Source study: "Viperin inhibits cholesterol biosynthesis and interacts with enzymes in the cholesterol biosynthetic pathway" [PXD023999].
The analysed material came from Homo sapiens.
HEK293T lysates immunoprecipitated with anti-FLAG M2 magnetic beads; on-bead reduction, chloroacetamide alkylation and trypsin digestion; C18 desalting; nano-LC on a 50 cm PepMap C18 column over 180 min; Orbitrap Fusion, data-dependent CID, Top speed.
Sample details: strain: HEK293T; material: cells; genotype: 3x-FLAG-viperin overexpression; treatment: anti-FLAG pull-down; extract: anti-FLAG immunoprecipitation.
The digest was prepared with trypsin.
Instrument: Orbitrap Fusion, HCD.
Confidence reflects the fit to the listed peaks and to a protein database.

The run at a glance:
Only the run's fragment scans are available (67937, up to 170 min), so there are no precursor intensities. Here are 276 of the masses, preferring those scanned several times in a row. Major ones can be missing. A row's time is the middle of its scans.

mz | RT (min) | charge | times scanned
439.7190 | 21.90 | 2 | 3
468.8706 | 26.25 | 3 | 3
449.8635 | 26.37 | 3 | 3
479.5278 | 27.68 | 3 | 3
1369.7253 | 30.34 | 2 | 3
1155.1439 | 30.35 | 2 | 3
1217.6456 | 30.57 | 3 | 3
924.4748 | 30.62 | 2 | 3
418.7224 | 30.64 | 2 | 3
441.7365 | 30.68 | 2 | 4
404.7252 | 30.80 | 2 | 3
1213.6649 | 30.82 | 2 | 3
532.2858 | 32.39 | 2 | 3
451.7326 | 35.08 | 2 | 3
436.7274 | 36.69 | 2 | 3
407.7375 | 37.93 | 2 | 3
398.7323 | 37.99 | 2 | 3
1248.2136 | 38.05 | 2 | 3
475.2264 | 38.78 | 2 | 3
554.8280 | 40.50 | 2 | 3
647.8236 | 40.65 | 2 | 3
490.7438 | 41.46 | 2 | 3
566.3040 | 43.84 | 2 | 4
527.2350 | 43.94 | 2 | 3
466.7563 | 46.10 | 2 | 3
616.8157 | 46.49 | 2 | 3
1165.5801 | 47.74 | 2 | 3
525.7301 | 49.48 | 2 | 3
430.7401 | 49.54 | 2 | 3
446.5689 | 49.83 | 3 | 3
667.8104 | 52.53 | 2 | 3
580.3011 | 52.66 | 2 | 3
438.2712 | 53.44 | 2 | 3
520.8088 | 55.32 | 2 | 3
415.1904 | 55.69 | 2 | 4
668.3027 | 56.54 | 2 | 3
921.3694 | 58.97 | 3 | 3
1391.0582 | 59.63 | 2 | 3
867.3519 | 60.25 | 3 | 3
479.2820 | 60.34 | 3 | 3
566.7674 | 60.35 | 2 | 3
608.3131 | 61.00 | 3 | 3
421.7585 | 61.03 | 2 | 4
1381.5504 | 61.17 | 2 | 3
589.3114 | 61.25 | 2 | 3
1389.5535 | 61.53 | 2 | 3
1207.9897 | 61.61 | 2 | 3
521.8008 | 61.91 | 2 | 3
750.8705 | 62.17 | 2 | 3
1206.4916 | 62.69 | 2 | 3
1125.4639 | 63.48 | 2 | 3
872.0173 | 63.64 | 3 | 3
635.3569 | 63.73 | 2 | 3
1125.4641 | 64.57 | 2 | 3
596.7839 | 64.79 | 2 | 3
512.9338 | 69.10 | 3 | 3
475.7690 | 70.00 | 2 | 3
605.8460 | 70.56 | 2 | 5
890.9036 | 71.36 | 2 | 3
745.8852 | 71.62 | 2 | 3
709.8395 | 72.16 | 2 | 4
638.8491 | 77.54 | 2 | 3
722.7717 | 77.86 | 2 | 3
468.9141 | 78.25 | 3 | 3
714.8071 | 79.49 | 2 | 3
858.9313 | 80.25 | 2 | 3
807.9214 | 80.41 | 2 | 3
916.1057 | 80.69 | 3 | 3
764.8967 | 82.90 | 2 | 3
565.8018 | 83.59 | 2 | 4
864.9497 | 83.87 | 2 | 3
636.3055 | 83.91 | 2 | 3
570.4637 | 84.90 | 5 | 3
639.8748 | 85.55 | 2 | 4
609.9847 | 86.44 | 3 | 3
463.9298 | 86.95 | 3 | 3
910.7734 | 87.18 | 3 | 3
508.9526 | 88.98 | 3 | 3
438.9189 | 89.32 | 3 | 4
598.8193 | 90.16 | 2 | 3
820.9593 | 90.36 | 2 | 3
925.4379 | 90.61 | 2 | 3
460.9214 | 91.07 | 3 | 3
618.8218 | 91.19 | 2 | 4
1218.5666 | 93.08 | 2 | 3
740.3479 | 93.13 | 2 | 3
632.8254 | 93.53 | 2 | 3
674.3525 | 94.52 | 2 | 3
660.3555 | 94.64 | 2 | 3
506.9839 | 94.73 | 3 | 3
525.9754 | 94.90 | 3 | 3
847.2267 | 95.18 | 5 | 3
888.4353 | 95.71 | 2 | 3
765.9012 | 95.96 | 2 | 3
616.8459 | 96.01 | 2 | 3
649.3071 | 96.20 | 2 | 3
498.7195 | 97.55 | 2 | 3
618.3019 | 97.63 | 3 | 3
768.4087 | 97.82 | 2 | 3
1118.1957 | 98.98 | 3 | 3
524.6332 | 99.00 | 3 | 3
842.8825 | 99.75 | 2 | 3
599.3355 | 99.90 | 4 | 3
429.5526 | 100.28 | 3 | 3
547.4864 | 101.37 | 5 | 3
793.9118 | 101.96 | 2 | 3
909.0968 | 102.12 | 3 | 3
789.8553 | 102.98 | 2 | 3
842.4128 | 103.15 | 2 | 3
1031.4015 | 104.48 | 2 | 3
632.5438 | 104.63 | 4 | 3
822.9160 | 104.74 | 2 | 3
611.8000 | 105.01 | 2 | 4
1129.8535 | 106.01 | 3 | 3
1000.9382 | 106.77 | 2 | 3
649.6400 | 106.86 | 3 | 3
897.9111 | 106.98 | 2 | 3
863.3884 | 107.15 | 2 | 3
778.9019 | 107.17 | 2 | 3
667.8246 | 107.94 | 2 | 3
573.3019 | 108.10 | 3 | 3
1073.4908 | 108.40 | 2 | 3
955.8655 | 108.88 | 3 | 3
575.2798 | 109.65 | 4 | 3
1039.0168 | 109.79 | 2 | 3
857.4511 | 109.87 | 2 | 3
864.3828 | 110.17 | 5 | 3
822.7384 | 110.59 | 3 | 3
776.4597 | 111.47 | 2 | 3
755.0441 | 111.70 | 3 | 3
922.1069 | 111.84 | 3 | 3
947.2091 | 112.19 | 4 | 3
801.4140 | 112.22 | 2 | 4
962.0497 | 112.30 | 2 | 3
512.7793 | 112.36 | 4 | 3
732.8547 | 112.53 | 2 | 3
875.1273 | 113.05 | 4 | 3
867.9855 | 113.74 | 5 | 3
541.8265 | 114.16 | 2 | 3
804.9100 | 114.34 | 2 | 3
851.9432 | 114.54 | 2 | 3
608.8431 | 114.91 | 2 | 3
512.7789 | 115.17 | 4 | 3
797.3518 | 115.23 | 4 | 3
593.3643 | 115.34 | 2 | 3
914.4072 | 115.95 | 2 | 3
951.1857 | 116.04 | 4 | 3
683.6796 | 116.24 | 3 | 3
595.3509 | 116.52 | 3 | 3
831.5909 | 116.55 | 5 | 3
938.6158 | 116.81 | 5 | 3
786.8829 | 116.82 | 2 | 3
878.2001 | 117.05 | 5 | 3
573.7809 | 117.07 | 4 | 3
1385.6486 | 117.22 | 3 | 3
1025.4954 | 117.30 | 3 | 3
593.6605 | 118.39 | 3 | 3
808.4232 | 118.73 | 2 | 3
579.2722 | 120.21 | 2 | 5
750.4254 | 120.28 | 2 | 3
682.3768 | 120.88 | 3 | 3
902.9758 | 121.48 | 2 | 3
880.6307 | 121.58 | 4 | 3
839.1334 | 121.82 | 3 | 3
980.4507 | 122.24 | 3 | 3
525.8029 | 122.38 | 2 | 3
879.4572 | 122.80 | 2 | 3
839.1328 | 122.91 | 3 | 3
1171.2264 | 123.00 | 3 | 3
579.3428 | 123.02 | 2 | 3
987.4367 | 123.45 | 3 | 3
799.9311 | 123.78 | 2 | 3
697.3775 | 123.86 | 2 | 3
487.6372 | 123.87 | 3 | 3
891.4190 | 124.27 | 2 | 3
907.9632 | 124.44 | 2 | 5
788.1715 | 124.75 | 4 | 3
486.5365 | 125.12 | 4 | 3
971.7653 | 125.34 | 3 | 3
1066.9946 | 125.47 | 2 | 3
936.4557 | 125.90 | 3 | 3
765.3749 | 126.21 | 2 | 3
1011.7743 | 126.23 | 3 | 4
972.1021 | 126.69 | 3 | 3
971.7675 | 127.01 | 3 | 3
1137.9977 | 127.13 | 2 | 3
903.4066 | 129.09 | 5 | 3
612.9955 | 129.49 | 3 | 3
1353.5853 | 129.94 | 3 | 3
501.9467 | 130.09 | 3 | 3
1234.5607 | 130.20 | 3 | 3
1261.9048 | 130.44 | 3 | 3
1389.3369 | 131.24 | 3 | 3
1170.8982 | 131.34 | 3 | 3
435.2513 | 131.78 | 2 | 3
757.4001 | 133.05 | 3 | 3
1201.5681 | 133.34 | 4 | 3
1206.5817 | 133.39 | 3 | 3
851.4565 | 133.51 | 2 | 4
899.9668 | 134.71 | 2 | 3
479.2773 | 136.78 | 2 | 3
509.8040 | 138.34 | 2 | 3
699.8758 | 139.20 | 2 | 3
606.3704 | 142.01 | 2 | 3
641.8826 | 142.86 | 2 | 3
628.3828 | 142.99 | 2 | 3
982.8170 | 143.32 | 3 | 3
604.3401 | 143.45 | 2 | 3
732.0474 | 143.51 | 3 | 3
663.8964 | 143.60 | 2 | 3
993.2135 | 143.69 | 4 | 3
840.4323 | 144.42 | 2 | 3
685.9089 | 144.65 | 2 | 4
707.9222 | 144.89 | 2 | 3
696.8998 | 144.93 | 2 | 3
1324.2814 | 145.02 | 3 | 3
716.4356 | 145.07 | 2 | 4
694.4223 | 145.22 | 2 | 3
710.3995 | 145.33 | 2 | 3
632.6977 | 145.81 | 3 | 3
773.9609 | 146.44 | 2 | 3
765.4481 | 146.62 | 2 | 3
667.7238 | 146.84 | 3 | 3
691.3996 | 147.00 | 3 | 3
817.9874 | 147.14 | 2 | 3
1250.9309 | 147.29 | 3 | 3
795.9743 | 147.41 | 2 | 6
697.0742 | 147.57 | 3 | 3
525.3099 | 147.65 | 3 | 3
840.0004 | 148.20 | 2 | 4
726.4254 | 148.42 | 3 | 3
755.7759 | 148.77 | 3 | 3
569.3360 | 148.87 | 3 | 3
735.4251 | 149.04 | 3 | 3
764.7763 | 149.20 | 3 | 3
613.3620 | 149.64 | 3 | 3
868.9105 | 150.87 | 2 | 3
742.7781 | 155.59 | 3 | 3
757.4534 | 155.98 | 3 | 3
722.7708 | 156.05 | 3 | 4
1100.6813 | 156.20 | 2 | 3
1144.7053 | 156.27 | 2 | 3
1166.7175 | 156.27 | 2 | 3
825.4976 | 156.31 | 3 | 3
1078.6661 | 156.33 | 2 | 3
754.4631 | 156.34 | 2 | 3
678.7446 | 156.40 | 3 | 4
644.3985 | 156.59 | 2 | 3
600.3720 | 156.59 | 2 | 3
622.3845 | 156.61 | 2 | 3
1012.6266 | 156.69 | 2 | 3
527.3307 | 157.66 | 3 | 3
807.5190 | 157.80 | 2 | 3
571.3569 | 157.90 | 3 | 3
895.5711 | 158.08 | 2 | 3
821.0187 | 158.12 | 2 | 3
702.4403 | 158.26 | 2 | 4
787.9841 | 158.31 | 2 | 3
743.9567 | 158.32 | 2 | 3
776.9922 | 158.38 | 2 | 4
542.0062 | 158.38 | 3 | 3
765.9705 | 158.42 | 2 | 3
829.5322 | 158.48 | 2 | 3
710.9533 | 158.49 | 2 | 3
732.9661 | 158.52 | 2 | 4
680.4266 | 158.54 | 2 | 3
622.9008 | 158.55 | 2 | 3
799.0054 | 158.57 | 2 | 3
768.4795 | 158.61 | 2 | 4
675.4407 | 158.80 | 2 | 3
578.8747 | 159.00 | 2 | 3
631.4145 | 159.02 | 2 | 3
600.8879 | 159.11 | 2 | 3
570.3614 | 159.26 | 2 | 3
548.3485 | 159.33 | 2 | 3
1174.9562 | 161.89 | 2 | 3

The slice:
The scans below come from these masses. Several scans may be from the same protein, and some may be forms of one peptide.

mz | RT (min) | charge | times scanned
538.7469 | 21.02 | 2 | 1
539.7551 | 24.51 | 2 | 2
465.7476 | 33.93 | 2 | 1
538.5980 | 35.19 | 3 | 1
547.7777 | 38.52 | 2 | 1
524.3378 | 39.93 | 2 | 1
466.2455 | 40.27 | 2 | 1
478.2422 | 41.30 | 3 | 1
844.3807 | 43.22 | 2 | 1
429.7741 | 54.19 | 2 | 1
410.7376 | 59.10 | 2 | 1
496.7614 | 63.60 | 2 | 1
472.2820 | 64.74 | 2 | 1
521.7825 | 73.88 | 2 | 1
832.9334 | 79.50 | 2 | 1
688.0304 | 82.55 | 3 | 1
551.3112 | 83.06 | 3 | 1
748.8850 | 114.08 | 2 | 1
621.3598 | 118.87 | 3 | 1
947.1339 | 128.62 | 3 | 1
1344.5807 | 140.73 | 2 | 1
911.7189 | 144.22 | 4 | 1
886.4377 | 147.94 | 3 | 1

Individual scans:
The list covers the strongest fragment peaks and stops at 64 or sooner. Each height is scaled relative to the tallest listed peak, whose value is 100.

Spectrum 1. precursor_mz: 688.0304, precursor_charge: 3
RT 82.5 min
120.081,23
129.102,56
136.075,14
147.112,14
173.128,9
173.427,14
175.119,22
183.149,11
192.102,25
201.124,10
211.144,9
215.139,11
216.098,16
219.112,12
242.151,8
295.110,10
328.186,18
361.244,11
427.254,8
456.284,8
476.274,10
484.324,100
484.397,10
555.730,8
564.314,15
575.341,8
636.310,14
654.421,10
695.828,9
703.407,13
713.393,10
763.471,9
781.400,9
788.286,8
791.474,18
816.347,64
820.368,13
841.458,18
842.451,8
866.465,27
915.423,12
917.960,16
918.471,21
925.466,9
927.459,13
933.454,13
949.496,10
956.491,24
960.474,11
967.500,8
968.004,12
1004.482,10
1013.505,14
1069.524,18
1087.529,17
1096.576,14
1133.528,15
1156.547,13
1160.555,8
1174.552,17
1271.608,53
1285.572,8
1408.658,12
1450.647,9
Ion assignments: y4+ at 484.32, y11+ at 1271.61, y8+ at 956.49, y1+ at 175.12, b7+ at 791.47, y7+ at 841.46, y9-H2O+ at 1069.52, int VDL at 328.19, y9+ at 1087.53, y10+ at 1174.55, y16++ at 917.96, y11++ at 636.31, y10-H2O+ at 1156.55, y17++ 13C at 968.00, y12+ at 1408.66, y6+ at 713.39, b6+ at 654.42, y12-H2O++ at 695.83, b2-NH3+ at 211.14, int VDLV at 427.25, y17++ at 967.50, b4+ at 456.28
Best candidate: KVDLVVHPSMDQNDPLVR
Match probability: 99%

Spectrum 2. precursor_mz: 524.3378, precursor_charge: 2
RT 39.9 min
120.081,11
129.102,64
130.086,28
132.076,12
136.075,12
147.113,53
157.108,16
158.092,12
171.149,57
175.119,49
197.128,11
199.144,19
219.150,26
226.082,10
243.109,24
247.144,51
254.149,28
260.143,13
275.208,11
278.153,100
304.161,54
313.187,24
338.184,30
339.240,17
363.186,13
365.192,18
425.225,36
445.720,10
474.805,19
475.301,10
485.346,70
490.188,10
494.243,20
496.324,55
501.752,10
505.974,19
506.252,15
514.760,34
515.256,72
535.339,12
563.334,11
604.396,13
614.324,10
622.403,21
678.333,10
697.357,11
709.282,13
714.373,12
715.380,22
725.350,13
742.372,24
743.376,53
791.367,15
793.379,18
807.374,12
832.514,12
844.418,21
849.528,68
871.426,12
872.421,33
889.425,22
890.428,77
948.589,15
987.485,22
Ion assignments: y4+ at 485.35, y7+ at 849.53, y1-H2O+ at 129.10, a2+ at 171.15, y1+ at 147.11, y1-NH3+ at 130.09, b3+ at 313.19, y5+ at 622.40, b2+ at 199.14, y8++ at 474.81, int NLH at 365.19, int PLK at 339.24, y8+ at 948.59, y7-NH3+ at 832.51, a5+ at 535.34, y2+ at 275.21, b5+ at 563.33
Best candidate: VVNLHPLKK
Match probability: 99%

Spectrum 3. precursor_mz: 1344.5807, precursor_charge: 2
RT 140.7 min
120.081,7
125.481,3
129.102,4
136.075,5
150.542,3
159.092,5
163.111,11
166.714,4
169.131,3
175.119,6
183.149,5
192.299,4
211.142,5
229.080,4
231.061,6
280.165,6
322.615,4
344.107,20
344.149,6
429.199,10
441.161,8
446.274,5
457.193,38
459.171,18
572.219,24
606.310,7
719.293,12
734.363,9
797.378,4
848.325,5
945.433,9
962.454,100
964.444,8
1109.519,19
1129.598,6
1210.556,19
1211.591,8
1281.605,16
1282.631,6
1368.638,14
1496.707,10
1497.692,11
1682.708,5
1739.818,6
Ion assignments: y8+ at 962.45, b4+ at 457.19, b5+ at 572.22, b3+ at 344.11, y9+ at 1109.52, y10+ at 1210.56, int DDLD at 459.17, y11+ at 1281.61, y12+ at 1368.64, b6+ at 719.29, a4+ at 429.20, y14+ at 1496.71, y8-NH3+ at 945.43, y6+ at 734.36, y5+ at 606.31, imm F at 120.08, int DD at 231.06, y1+ at 175.12, y17+ at 1739.82, b7+ at 848.33, y4+ at 446.27, b2+ at 229.08
Best candidate: [+42.0106]-ADDLDFETGDAGASATFPMQC[+57.0215]SALR
Match probability: 99%

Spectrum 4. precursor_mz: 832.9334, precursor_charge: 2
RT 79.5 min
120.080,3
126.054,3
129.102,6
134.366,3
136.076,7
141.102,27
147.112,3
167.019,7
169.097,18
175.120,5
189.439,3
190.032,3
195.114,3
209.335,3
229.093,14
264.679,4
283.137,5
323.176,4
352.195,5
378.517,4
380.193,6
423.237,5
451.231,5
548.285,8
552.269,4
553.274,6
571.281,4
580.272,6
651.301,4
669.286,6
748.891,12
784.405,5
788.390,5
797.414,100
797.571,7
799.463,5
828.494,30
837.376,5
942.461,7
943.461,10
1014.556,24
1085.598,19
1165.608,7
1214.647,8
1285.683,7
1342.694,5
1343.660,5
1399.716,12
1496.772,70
Ion assignments: y16++ at 797.41, y15+ at 1496.77, y7+ at 828.49, a2+ at 141.10, y9+ at 1014.56, y10+ at 1085.60, b2+ at 169.10, y15++ at 748.89, y14+ at 1399.72, y11+ at 1214.65, y12+ at 1285.68, b7+ at 580.27, b5+ at 380.19, b10+ at 837.38, b6+ at 451.23, a6+ at 423.24, y13+ at 1342.69, y1+ at 175.12, b8+ at 651.30, b4+ at 323.18, int PP at 195.11
Best candidate: APPGGAEAGEPTTLLQR
Match probability: 99%

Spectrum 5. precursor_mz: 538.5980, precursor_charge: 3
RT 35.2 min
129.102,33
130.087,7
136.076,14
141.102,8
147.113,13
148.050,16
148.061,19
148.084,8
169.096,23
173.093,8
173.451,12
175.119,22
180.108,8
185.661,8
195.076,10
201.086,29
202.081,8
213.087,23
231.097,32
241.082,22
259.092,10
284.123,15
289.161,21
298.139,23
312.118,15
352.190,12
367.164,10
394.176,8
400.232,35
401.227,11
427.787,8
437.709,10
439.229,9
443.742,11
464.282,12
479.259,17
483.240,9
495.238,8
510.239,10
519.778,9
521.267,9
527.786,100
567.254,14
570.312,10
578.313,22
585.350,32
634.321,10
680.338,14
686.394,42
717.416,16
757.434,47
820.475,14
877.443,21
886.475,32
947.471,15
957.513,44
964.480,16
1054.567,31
Ion assignments: y10++ at 527.79, y7+ at 757.43, y9+ at 957.51, y6+ at 686.39, y3+ at 400.23, a2+ at 231.10, y5+ at 585.35, y8+ at 886.48, y10+ at 1054.57, int EA at 201.09, int PA at 169.10, int PAE at 298.14, b2-H2O+ at 241.08, y1+ at 175.12, y11++ at 578.31, y9++ at 479.26, b3-H2O+ at 312.12, y8++ at 443.74, y12-NH3++ at 634.32, b2+ at 259.09, int PA-CO at 141.10, int AT at 173.09
Best candidate: EEAETPAEATGKPQR
Match probability: 99%

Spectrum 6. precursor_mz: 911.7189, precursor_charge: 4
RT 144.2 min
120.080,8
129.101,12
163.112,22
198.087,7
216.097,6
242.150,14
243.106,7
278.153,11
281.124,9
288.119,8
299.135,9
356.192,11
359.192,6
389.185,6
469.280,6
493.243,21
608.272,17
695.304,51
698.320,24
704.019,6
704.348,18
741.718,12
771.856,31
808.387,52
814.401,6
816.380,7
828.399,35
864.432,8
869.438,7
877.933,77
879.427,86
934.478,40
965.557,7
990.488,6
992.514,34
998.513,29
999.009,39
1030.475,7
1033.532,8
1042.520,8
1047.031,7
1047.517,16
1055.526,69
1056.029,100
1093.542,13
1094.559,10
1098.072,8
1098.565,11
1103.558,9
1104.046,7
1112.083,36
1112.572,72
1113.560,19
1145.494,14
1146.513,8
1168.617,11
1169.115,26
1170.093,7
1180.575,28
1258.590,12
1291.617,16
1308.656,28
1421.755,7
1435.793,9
Ion assignments: b18++ 13C at 1056.03, y8+ at 879.43, b15++ at 877.93, b18++ at 1055.53, y7+ at 808.39, y6+ at 695.30, b16++ at 934.48, b17++ 13C at 999.01, b19++ at 1112.08, b14++ at 828.40, y9+ at 992.51, b13++ at 771.86, b17++ at 998.51, y12+ at 1308.66, y11+ at 1180.58, b20++ 13C at 1169.12, b12++ at 698.32, y4+ at 493.24, y5+ at 608.27, y12-NH3+ at 1291.62, b10+ at 1145.49, int LQ at 242.15, y10+ at 1093.54, b19+++ at 741.72, y1-H2O+ at 129.10, b11+ at 1258.59, y2+ at 278.15, int LQN at 356.19, b20++ at 1168.62, b19-NH3++ at 1103.56, imm F at 120.08, b18-NH3++ at 1047.03, int QS-H2O at 198.09, y13+ at 1421.76, b7+ at 816.38, b9+ at 1030.48, int QS at 216.10, y3-NH3+ at 389.19, int LQNL at 469.28, b18+++ at 704.02
Best candidate: KEDELNSVDDIHFLVLQNLIQSTLALSDSQMK
Match probability: 99%

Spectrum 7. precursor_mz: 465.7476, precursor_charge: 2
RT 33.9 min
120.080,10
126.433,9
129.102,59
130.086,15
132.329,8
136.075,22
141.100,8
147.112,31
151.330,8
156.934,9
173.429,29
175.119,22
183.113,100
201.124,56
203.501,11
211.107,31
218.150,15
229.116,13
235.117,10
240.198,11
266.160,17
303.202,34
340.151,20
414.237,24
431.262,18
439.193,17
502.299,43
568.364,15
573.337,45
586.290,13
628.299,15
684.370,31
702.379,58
Ion assignments: y1-H2O+ at 129.10, y7+ at 702.38, a2+ at 201.12, y6+ at 573.34, y5+ at 502.30, y3+ at 303.20, b2-H2O+ at 211.11, y1+ at 147.11, y7-H2O+ at 684.37, y4-NH3+ at 414.24, b3-H2O+ at 340.15, y4+ at 431.26, b6+ at 628.30, y1-NH3+ at 130.09, b2+ at 229.12
Best candidate: EVEAAQGVK
Match probability: 99%

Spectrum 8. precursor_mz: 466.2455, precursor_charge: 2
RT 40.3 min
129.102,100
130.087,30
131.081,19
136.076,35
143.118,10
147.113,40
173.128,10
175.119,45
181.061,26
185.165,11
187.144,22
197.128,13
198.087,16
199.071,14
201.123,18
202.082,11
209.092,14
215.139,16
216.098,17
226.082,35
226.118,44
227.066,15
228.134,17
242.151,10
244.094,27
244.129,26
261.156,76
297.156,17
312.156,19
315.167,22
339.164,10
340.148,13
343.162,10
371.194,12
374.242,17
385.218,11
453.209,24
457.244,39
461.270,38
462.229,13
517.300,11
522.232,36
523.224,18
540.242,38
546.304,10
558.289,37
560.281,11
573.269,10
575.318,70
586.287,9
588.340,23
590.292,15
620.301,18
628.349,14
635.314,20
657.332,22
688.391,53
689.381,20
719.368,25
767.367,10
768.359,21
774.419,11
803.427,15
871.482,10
Ion assignments: y1-H2O+ at 129.10, y2+ at 261.16, y5+ at 575.32, y6+ at 688.39, y1+ at 147.11, precursor-H2O++ at 457.24, b5-H2O+ at 540.24, y4+ at 461.27, y5-NH3+ at 558.29, b2-H2O+ at 226.08, y1-NH3+ at 130.09, b2+ at 244.09, y2-NH3+ at 244.13, b4-H2O+ at 453.21, int INS at 315.17, b7-NH3+ at 768.36, int SL at 201.12, int INS-H2O at 297.16, int IN at 228.13, y3+ at 374.24, a2+ at 216.10, y7+ at 803.43, b2-NH3+ at 227.07, b3-NH3+ at 340.15, int NS at 202.08, int SL-CO at 173.13, b3-H2O+ at 339.16, int DIN at 343.16, b7-H2O+ at 767.37
Best candidate: QDINSLNK
Match probability: 99%

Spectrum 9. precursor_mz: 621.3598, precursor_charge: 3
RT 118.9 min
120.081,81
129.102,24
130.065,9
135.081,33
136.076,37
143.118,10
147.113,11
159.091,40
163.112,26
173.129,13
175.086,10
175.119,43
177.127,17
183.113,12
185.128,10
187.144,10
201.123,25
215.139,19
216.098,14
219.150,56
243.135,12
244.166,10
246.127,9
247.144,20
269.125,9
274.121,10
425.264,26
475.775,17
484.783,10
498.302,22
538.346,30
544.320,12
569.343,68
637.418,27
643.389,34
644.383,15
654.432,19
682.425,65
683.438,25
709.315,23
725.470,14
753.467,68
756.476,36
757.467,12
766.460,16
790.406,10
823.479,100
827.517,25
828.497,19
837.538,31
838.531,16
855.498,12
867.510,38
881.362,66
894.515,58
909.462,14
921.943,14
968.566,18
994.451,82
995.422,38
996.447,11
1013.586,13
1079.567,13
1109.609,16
Ion assignments: y7+ at 823.48, b5+ at 569.34, b7+ at 753.47, b6+ at 682.43, y8+ at 894.52, y1+ at 175.12, b8+ at 867.51, y4+ at 538.35, y5+ at 637.42, y3+ at 425.26, b4+ at 498.30, a6+ at 654.43, b9+ at 968.57, b9-H2O++ at 475.78, y6+ at 766.46, y10+ at 1109.61, a7+ at 725.47, b9++ at 484.78
Best candidate: RDLIALANTAGEVLLHR
Match probability: 99%

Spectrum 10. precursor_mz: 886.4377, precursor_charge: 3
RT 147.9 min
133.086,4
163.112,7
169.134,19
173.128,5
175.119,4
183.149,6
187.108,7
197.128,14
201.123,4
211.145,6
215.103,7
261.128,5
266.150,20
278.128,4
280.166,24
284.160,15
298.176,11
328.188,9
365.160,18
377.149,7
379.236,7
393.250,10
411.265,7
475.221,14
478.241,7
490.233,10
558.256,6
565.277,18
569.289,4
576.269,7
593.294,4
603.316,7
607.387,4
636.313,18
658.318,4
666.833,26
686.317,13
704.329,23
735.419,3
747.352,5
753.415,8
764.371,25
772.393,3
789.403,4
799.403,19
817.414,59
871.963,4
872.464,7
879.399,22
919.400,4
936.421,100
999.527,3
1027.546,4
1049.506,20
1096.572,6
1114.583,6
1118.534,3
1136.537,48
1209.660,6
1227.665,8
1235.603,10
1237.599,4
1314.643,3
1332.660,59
Ion assignments: no assignments
Best candidate: unidentified

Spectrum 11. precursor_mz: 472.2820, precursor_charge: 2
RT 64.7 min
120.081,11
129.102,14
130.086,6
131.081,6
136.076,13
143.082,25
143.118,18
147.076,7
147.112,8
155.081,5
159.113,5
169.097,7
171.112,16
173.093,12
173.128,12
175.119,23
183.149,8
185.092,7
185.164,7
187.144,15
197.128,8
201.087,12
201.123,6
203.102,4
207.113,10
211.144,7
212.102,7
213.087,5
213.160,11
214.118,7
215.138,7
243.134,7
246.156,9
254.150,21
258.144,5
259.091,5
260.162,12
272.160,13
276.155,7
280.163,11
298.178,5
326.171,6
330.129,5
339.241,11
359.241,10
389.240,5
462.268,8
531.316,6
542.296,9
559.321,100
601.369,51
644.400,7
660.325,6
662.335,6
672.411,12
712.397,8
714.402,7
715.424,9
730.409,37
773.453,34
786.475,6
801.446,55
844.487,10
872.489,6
Ion assignments: y5+ at 559.32, y7+ at 773.45, y1+ at 175.12, b3-H2O+ at 254.15, a2+ at 143.12, b2+ at 171.11, b3+ at 272.16, y6+ at 672.41, y5++ at 280.16, y8+ at 844.49, y5-NH3+ at 542.30, y4+ at 462.27, int PLS at 298.18
Best candidate: VATLPLSSR
Match probability: 99%
Likely also present: AAAEELLAR [z=2] - b2+ at 143.08, b3+ at 214.12, y2+ at 246.16, y3+ at 359.24, y5+ at 601.37, y6+ at 730.41, y7+ at 801.45, y8+ at 872.49

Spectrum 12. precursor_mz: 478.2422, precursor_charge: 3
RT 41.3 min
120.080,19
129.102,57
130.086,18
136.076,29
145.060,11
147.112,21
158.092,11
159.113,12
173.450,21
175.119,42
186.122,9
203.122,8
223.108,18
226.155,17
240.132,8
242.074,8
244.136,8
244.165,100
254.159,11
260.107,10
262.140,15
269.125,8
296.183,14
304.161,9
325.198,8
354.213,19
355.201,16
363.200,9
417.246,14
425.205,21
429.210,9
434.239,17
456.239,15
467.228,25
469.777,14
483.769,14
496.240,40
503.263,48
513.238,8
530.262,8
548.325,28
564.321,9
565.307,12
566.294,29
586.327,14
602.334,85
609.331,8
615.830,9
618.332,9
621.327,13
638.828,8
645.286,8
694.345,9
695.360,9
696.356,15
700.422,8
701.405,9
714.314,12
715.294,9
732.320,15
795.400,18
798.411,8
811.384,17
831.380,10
Ion assignments: y2+ at 244.17, y5+ at 602.33, y1-H2O+ at 129.10, y4+ at 503.26, y1+ at 147.11, y3-H2O+ at 354.21, y1-NH3+ at 130.09, y2-H2O+ at 226.16, y3-NH3+ at 355.20, b7+ at 732.32, b7-H2O+ at 714.31, b8+ at 831.38, b7-NH3+ at 715.29, b2+ at 186.12, y6+ at 701.41, b4+ at 429.21, b6+ at 645.29, b5+ at 530.26, b5-NH3+ at 513.24
Best candidate: GKENTDSVVMQPK
Match probability: 99%

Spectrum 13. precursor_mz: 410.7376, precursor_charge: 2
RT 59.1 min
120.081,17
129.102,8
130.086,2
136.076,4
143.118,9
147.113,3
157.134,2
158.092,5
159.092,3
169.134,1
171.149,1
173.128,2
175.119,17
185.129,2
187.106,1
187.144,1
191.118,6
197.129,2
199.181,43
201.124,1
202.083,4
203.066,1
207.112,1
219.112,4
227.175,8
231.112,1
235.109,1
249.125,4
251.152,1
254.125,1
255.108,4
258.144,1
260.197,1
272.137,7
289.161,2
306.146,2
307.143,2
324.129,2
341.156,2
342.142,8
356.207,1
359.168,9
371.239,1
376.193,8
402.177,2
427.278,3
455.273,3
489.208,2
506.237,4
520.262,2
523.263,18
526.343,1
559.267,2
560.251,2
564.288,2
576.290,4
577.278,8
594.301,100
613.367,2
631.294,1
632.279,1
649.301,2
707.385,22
Ion assignments: y5+ at 594.30, a2+ at 199.18, y6+ at 707.39, y4+ at 523.26, imm F at 120.08, y1+ at 175.12, y3-NH3+ at 359.17, y5-NH3+ at 577.28, y3+ at 376.19, b2+ at 227.18, y2-NH3+ at 272.14, int AF-CO at 191.12, y1-NH3+ at 158.09, int AF at 219.11, y5-H2O+ at 576.29, y4-NH3+ at 506.24, int SN at 202.08, int IA-CO at 157.13, y2+ at 289.16, int AFS at 306.15, int IA at 185.13, int FS-CO at 207.11, int FS at 235.11
Best candidate: IIAFSNR
Match probability: 99%

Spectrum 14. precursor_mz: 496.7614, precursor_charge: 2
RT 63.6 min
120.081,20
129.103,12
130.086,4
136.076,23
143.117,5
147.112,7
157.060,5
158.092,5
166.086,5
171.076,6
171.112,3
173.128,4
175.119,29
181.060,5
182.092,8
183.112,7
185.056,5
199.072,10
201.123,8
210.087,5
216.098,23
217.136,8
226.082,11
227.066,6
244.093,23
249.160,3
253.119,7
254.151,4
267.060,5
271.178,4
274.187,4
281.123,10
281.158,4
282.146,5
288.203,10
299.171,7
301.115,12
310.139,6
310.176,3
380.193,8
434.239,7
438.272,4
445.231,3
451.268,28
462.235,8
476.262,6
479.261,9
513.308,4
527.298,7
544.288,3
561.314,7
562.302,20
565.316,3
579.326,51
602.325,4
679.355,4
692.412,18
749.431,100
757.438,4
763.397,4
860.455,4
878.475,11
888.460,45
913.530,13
Ion assignments: y7+ at 749.43, y5+ at 579.33, y1+ at 175.12, y3+ at 451.27, a2+ at 216.10, imm Y at 136.08, b2+ at 244.09, y5-NH3+ at 562.30, y6+ at 692.41, b3+ at 301.12, b2-H2O+ at 226.08, y8+ at 878.48, y3-NH3+ at 434.24, int GLAG at 299.17, b2-NH3+ at 227.07, y1-NH3+ at 158.09, int GL-CO at 143.12, int GL at 171.11
Best candidate: NEGLAGLYR
Match probability: 95%

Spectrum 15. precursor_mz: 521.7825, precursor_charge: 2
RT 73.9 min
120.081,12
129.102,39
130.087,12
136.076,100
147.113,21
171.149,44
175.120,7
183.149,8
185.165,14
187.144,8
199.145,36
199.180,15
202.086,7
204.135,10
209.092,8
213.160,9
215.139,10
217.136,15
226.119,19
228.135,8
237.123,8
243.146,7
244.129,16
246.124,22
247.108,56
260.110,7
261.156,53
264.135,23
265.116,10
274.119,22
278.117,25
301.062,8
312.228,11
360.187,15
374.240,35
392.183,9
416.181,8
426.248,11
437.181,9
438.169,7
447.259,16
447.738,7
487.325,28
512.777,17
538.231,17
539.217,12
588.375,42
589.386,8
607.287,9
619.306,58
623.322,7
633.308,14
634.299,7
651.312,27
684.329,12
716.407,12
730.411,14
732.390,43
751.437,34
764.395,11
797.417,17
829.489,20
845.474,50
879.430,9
Ion assignments: imm Y at 136.08, y2+ at 261.16, y5+ at 588.38, y1-H2O+ at 129.10, y3+ at 374.24, y6+ at 751.44, y4+ at 487.33, b5-H2O+ at 651.31, a2+ at 264.14, b2-H2O+ at 274.12, y1+ at 147.11, precursor-H2O++ at 512.78, b4-H2O+ at 538.23, y2-NH3+ at 244.13, b4-NH3+ at 539.22, y1-NH3+ at 130.09, b6-H2O+ at 764.40, b3-H2O+ at 437.18, b7-NH3+ at 879.43, y2-H2O+ at 243.15, b3-NH3+ at 438.17
Best candidate: QYYTLLNK
Match probability: 99%
Likely also present: VVLIGDSGVGK [z=2] - b2+ at 199.15, y2+ at 204.14, b3+ at 312.23, y5+ at 447.26, y7+ at 619.31, y8+ at 732.39, y9+ at 845.47

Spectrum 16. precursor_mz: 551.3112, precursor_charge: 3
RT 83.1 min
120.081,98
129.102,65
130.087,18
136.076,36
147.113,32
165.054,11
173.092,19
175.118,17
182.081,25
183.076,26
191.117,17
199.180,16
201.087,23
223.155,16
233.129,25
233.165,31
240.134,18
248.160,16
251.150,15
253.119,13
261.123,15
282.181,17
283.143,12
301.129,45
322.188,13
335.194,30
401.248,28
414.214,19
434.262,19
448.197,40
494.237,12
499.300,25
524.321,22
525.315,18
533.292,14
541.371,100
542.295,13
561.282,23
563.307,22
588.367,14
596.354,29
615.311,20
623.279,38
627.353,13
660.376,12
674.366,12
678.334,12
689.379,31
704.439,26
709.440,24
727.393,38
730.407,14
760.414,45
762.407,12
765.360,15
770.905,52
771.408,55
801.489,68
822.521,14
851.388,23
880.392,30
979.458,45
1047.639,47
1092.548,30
Ion assignments: imm F at 120.08, y1-H2O+ at 129.10, y9+ at 1047.64, y1+ at 147.11, b12++ at 689.38, y5+ at 596.35, b2-H2O+ at 183.08, y6+ at 709.44, b2+ at 201.09, y9++ at 524.32, a2+ at 173.09, y1-NH3+ at 130.09, y4+ at 525.32, y10++ at 588.37, y7+ at 822.52, int IAH at 322.19
Best candidate: [+42.0106]-SAFEKPQIIAHIQK
Match probability: 99%
Likely also present: LFYHIVDSDEVSTK [z=3] - y2+ at 248.16, y3+ at 335.19, y4+ at 434.26, b4+ at 561.28, y5+ at 563.31, b5+ at 674.37, y6+ at 678.33, y7+ at 765.36, y8+ at 880.39, y9+ at 979.46, y10+ at 1092.55

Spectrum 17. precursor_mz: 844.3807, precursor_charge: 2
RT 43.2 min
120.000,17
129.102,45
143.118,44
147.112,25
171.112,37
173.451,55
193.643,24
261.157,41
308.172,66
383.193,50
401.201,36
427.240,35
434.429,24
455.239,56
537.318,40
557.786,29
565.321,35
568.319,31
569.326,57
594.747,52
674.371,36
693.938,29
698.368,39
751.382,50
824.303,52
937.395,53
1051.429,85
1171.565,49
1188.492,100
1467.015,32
Ion assignments: y9+ at 1188.49, y8+ at 1051.43, y7+ at 937.40, y9++ at 594.75, y6+ at 824.30, b7+ at 751.38, b4-H2O+ at 383.19, y1-H2O+ at 129.10, a2+ at 143.12, y2+ at 261.16, b2+ at 171.11, b4+ at 401.20, y1+ at 147.11
Best candidate: AVETVHNLC[+57.0215]C[+57.0215]NENK
Match probability: 99%

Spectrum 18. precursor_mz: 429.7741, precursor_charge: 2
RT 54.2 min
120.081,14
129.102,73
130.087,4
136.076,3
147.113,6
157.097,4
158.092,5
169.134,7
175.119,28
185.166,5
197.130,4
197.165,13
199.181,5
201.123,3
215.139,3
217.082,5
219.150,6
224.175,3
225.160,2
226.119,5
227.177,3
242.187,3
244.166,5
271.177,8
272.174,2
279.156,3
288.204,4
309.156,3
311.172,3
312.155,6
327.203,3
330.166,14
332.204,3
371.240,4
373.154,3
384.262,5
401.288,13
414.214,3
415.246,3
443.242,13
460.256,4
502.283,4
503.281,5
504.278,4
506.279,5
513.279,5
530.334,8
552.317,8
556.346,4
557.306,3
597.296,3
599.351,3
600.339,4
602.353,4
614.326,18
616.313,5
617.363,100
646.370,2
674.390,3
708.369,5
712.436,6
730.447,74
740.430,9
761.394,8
Ion assignments: y5+ at 617.36, y6+ at 730.45, y1+ at 175.12, int LSE at 330.17, y3+ at 401.29, y2-NH3+ at 271.18, y4+ at 530.33, int LSE-H2O at 312.16, y6-H2O+ at 712.44, y1-NH3+ at 158.09, y3-NH3+ at 384.26, int SE at 217.08, int LL-CO at 199.18, y2+ at 288.20, y5-NH3+ at 600.34, y5-H2O+ at 599.35, b2-H2O+ at 224.18, b2+ at 242.19, int LL at 227.18, int LS at 201.12, b2-NH3+ at 225.16
Best candidate: KLSELLR
Match probability: 90%

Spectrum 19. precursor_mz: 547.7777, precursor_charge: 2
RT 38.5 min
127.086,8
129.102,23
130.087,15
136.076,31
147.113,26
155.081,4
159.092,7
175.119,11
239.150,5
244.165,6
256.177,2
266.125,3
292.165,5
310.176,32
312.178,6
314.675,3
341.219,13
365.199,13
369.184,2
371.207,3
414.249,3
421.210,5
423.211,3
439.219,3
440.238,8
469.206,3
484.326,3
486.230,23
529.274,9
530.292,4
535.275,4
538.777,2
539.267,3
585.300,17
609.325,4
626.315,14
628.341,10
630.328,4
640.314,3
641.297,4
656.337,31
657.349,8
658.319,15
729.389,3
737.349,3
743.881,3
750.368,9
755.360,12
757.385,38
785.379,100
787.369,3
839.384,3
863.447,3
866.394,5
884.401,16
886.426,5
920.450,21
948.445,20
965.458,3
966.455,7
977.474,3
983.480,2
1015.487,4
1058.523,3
Ion assignments: b7+ at 785.38, a7+ at 757.39, y2+ at 310.18, b6+ at 656.34, imm Y at 136.08, y1+ at 147.11, b4+ at 486.23, y1-H2O+ at 129.10, a8+ at 920.45, b8+ at 948.45, b5+ at 585.30, y1-NH3+ at 130.09, a6+ at 628.34, y2-H2O+ at 292.17, b2-NH3+ at 239.15, y3-H2O+ at 421.21, y5+ at 609.33, y3+ at 439.22, y8-H2O+ at 977.47, precursor-NH3++ at 539.27, y7+ at 839.38, b4-NH3+ at 469.21, b3+ at 371.21, b2+ at 256.18, precursor-H2O++ at 538.78
Best candidate: VRDDVAEYK
Match probability: 99%

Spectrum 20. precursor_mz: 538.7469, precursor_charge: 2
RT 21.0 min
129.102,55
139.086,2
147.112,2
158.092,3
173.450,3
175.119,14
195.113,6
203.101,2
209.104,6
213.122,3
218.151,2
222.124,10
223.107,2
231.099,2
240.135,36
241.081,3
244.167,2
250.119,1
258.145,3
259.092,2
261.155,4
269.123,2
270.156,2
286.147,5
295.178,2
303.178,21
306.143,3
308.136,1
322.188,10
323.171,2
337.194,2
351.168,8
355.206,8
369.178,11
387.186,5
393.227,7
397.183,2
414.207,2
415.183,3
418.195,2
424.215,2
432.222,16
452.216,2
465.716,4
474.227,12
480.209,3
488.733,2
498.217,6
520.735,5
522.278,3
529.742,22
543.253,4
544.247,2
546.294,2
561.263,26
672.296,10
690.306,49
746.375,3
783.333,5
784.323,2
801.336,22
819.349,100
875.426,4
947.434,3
Ion assignments: y6+ at 819.35, y5+ at 690.31, b2-H2O+ at 240.14, y4+ at 561.26, y6-H2O+ at 801.34, precursor-H2O++ at 529.74, y2+ at 303.18, y3+ at 432.22, y1+ at 175.12, y7++ at 474.23, b3-H2O+ at 369.18, y5-H2O+ at 672.30, b4-H2O+ at 498.22, b3+ at 387.19, y7-NH3++ at 465.72, y4-H2O+ at 543.25, int EE-H2O at 241.08, b2+ at 258.15, y1-NH3+ at 158.09, int EE at 259.09, y3-H2O+ at 414.21, int EE-CO at 231.10
Best candidate: EKEEEEQR
Match probability: 99%

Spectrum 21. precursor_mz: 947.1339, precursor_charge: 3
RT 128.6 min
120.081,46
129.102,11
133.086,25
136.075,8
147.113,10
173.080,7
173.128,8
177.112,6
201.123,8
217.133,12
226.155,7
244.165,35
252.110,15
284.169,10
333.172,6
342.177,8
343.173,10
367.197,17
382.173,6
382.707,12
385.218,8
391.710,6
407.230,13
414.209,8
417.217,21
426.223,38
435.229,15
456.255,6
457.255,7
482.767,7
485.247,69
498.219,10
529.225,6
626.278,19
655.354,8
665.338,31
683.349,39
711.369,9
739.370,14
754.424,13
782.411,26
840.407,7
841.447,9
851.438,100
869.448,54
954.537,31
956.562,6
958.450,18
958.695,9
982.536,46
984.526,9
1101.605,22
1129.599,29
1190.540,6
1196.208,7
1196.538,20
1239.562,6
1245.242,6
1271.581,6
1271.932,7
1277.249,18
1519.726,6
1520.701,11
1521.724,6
Ion assignments: b8+ at 851.44, imm F at 120.08, b8++ at 426.22, y2+ at 244.17, b6+ at 665.34, b8-H2O++ at 417.22, b7++ at 382.71, y1-H2O+ at 129.10, y1+ at 147.11, y2-H2O+ at 226.16, b6++ at 333.17
Best candidate: SPFPVHVSEAC[+57.0215]NPNAC[+57.0215]RASGRGLQPK via the M+3 peak
Match probability: 60%

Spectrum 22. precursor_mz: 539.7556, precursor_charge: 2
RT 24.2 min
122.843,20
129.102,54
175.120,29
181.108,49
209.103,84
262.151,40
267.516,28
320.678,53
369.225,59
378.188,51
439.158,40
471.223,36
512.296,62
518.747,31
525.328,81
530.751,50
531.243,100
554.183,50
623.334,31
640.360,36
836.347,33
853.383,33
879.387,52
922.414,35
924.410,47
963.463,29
Ion assignments: precursor-NH3++ at 531.24, b2+ at 209.10, y4+ at 525.33, y3+ at 369.23, y5++ at 320.68, y6++ at 378.19, b5+ at 554.18, precursor-H2O++ at 530.75, a2+ at 181.11, y8-NH3+ at 924.41, b4+ at 439.16, y5+ at 640.36, y8++ at 471.22, y7-NH3+ at 853.38, y5-NH3+ at 623.33, y1+ at 175.12
Best candidate: HADDDRPPR
Match probability: 99%

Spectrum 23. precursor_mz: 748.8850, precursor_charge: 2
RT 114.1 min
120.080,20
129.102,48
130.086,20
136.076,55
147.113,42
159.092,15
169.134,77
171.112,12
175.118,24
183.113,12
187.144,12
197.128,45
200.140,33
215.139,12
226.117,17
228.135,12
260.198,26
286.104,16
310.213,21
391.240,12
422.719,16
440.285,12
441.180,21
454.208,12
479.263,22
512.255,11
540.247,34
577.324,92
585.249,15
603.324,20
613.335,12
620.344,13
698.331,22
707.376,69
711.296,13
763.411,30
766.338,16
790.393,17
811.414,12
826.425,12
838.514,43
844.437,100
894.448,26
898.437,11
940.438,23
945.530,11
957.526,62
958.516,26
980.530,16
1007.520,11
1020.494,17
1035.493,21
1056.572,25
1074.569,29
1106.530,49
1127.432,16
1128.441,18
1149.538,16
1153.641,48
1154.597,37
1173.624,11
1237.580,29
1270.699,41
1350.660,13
Ion assignments: y8+ at 844.44, y11++ at 577.32, int PV-CO at 169.13, y7+ at 707.38, y9+ at 957.53, b11+ at 1106.53, y1-H2O+ at 129.10, y11+ at 1153.64, int PV at 197.13, y1+ at 147.11, b5+ at 540.25, b12+ at 1237.58, y2+ at 260.20, y9++ at 479.26, b10+ at 1035.49, int IPV at 310.21, b4+ at 441.18, y6-NH3+ at 603.32, y1-NH3+ at 130.09, b7+ at 790.39, y8++ at 422.72, b13+ at 1350.66, y6+ at 620.34, y8-H2O+ at 826.43, y3+ at 391.24, a5+ at 512.26
Best candidate: C[+39.9949]SIPVLHSSAAMLK
Match probability: 70%

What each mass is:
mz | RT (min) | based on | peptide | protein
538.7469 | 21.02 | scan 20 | EKEEEEQR | EIF3A
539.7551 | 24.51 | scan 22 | HADDDRPPR | EIF3A
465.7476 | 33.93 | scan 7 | EVEAAQGVK | EIF5B
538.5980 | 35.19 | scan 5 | EEAETPAEATGKPQR | KRI1
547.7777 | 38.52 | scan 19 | VRDDVAEYK | BYSL
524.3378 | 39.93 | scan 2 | VVNLHPLKK | GTF3C1
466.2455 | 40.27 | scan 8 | QDINSLNK | STX5
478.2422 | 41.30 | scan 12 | GKENTDSVVMQPK | CEBPZ
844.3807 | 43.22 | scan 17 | AVETVHNLC[+57.0215]C[+57.0215]NENK | NELFCD
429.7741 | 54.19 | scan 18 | KLSELLR | -
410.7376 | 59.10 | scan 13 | IIAFSNR | PRDX2
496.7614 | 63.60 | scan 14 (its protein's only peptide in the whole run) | NEGLAGLYR | SLC25A48 (rests on one peptide)
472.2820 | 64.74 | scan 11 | VATLPLSSR | RFX5
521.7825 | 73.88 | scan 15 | QYYTLLNK | G3BP2
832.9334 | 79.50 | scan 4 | APPGGAEAGEPTTLLQR | RFX5
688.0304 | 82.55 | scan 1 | KVDLVVHPSMDQNDPLVR | GTF3C1
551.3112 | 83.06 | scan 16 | [+42.0106]-SAFEKPQIIAHIQK | DNAAF10
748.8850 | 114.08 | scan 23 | C[+39.9949]SIPVLHSSAAMLK (uncertain) | BYSL, if the peptide is right
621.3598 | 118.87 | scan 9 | RDLIALANTAGEVLLHR | ANAPC4
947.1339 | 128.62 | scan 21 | SPFPVHVSEAC[+57.0215]NPNAC[+57.0215]RASGRGLQPK via the M+3 peak (uncertain) | FLNC, if the peptide is right
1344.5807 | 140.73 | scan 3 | [+42.0106]-ADDLDFETGDAGASATFPMQC[+57.0215]SALR | EIF5A (or a close relative)
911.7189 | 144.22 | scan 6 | KEDELNSVDDIHFLVLQNLIQSTLALSDSQMK | GTF3C1
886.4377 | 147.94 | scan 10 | not assigned | -

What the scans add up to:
- Scans 1, 2 and 6: 3 peptides of General transcription factor 3C polypeptide 1 (GTF3C1, Q12789). These scans cover residues 522-530, 687-704 and 1414-1445 of its 2109 residues.
- Scans 4 and 11: 2 peptides of DNA-binding protein RFX5 (RFX5, P48382). These scans cover residues 17-33 and 362-370 of its 616 residues.
- Scans 20 and 22: 2 peptides of Eukaryotic translation initiation factor 3 subunit A (EIF3A, Q14152). These scans cover residues 809-816 and 1011-1019 of its 1382 residues.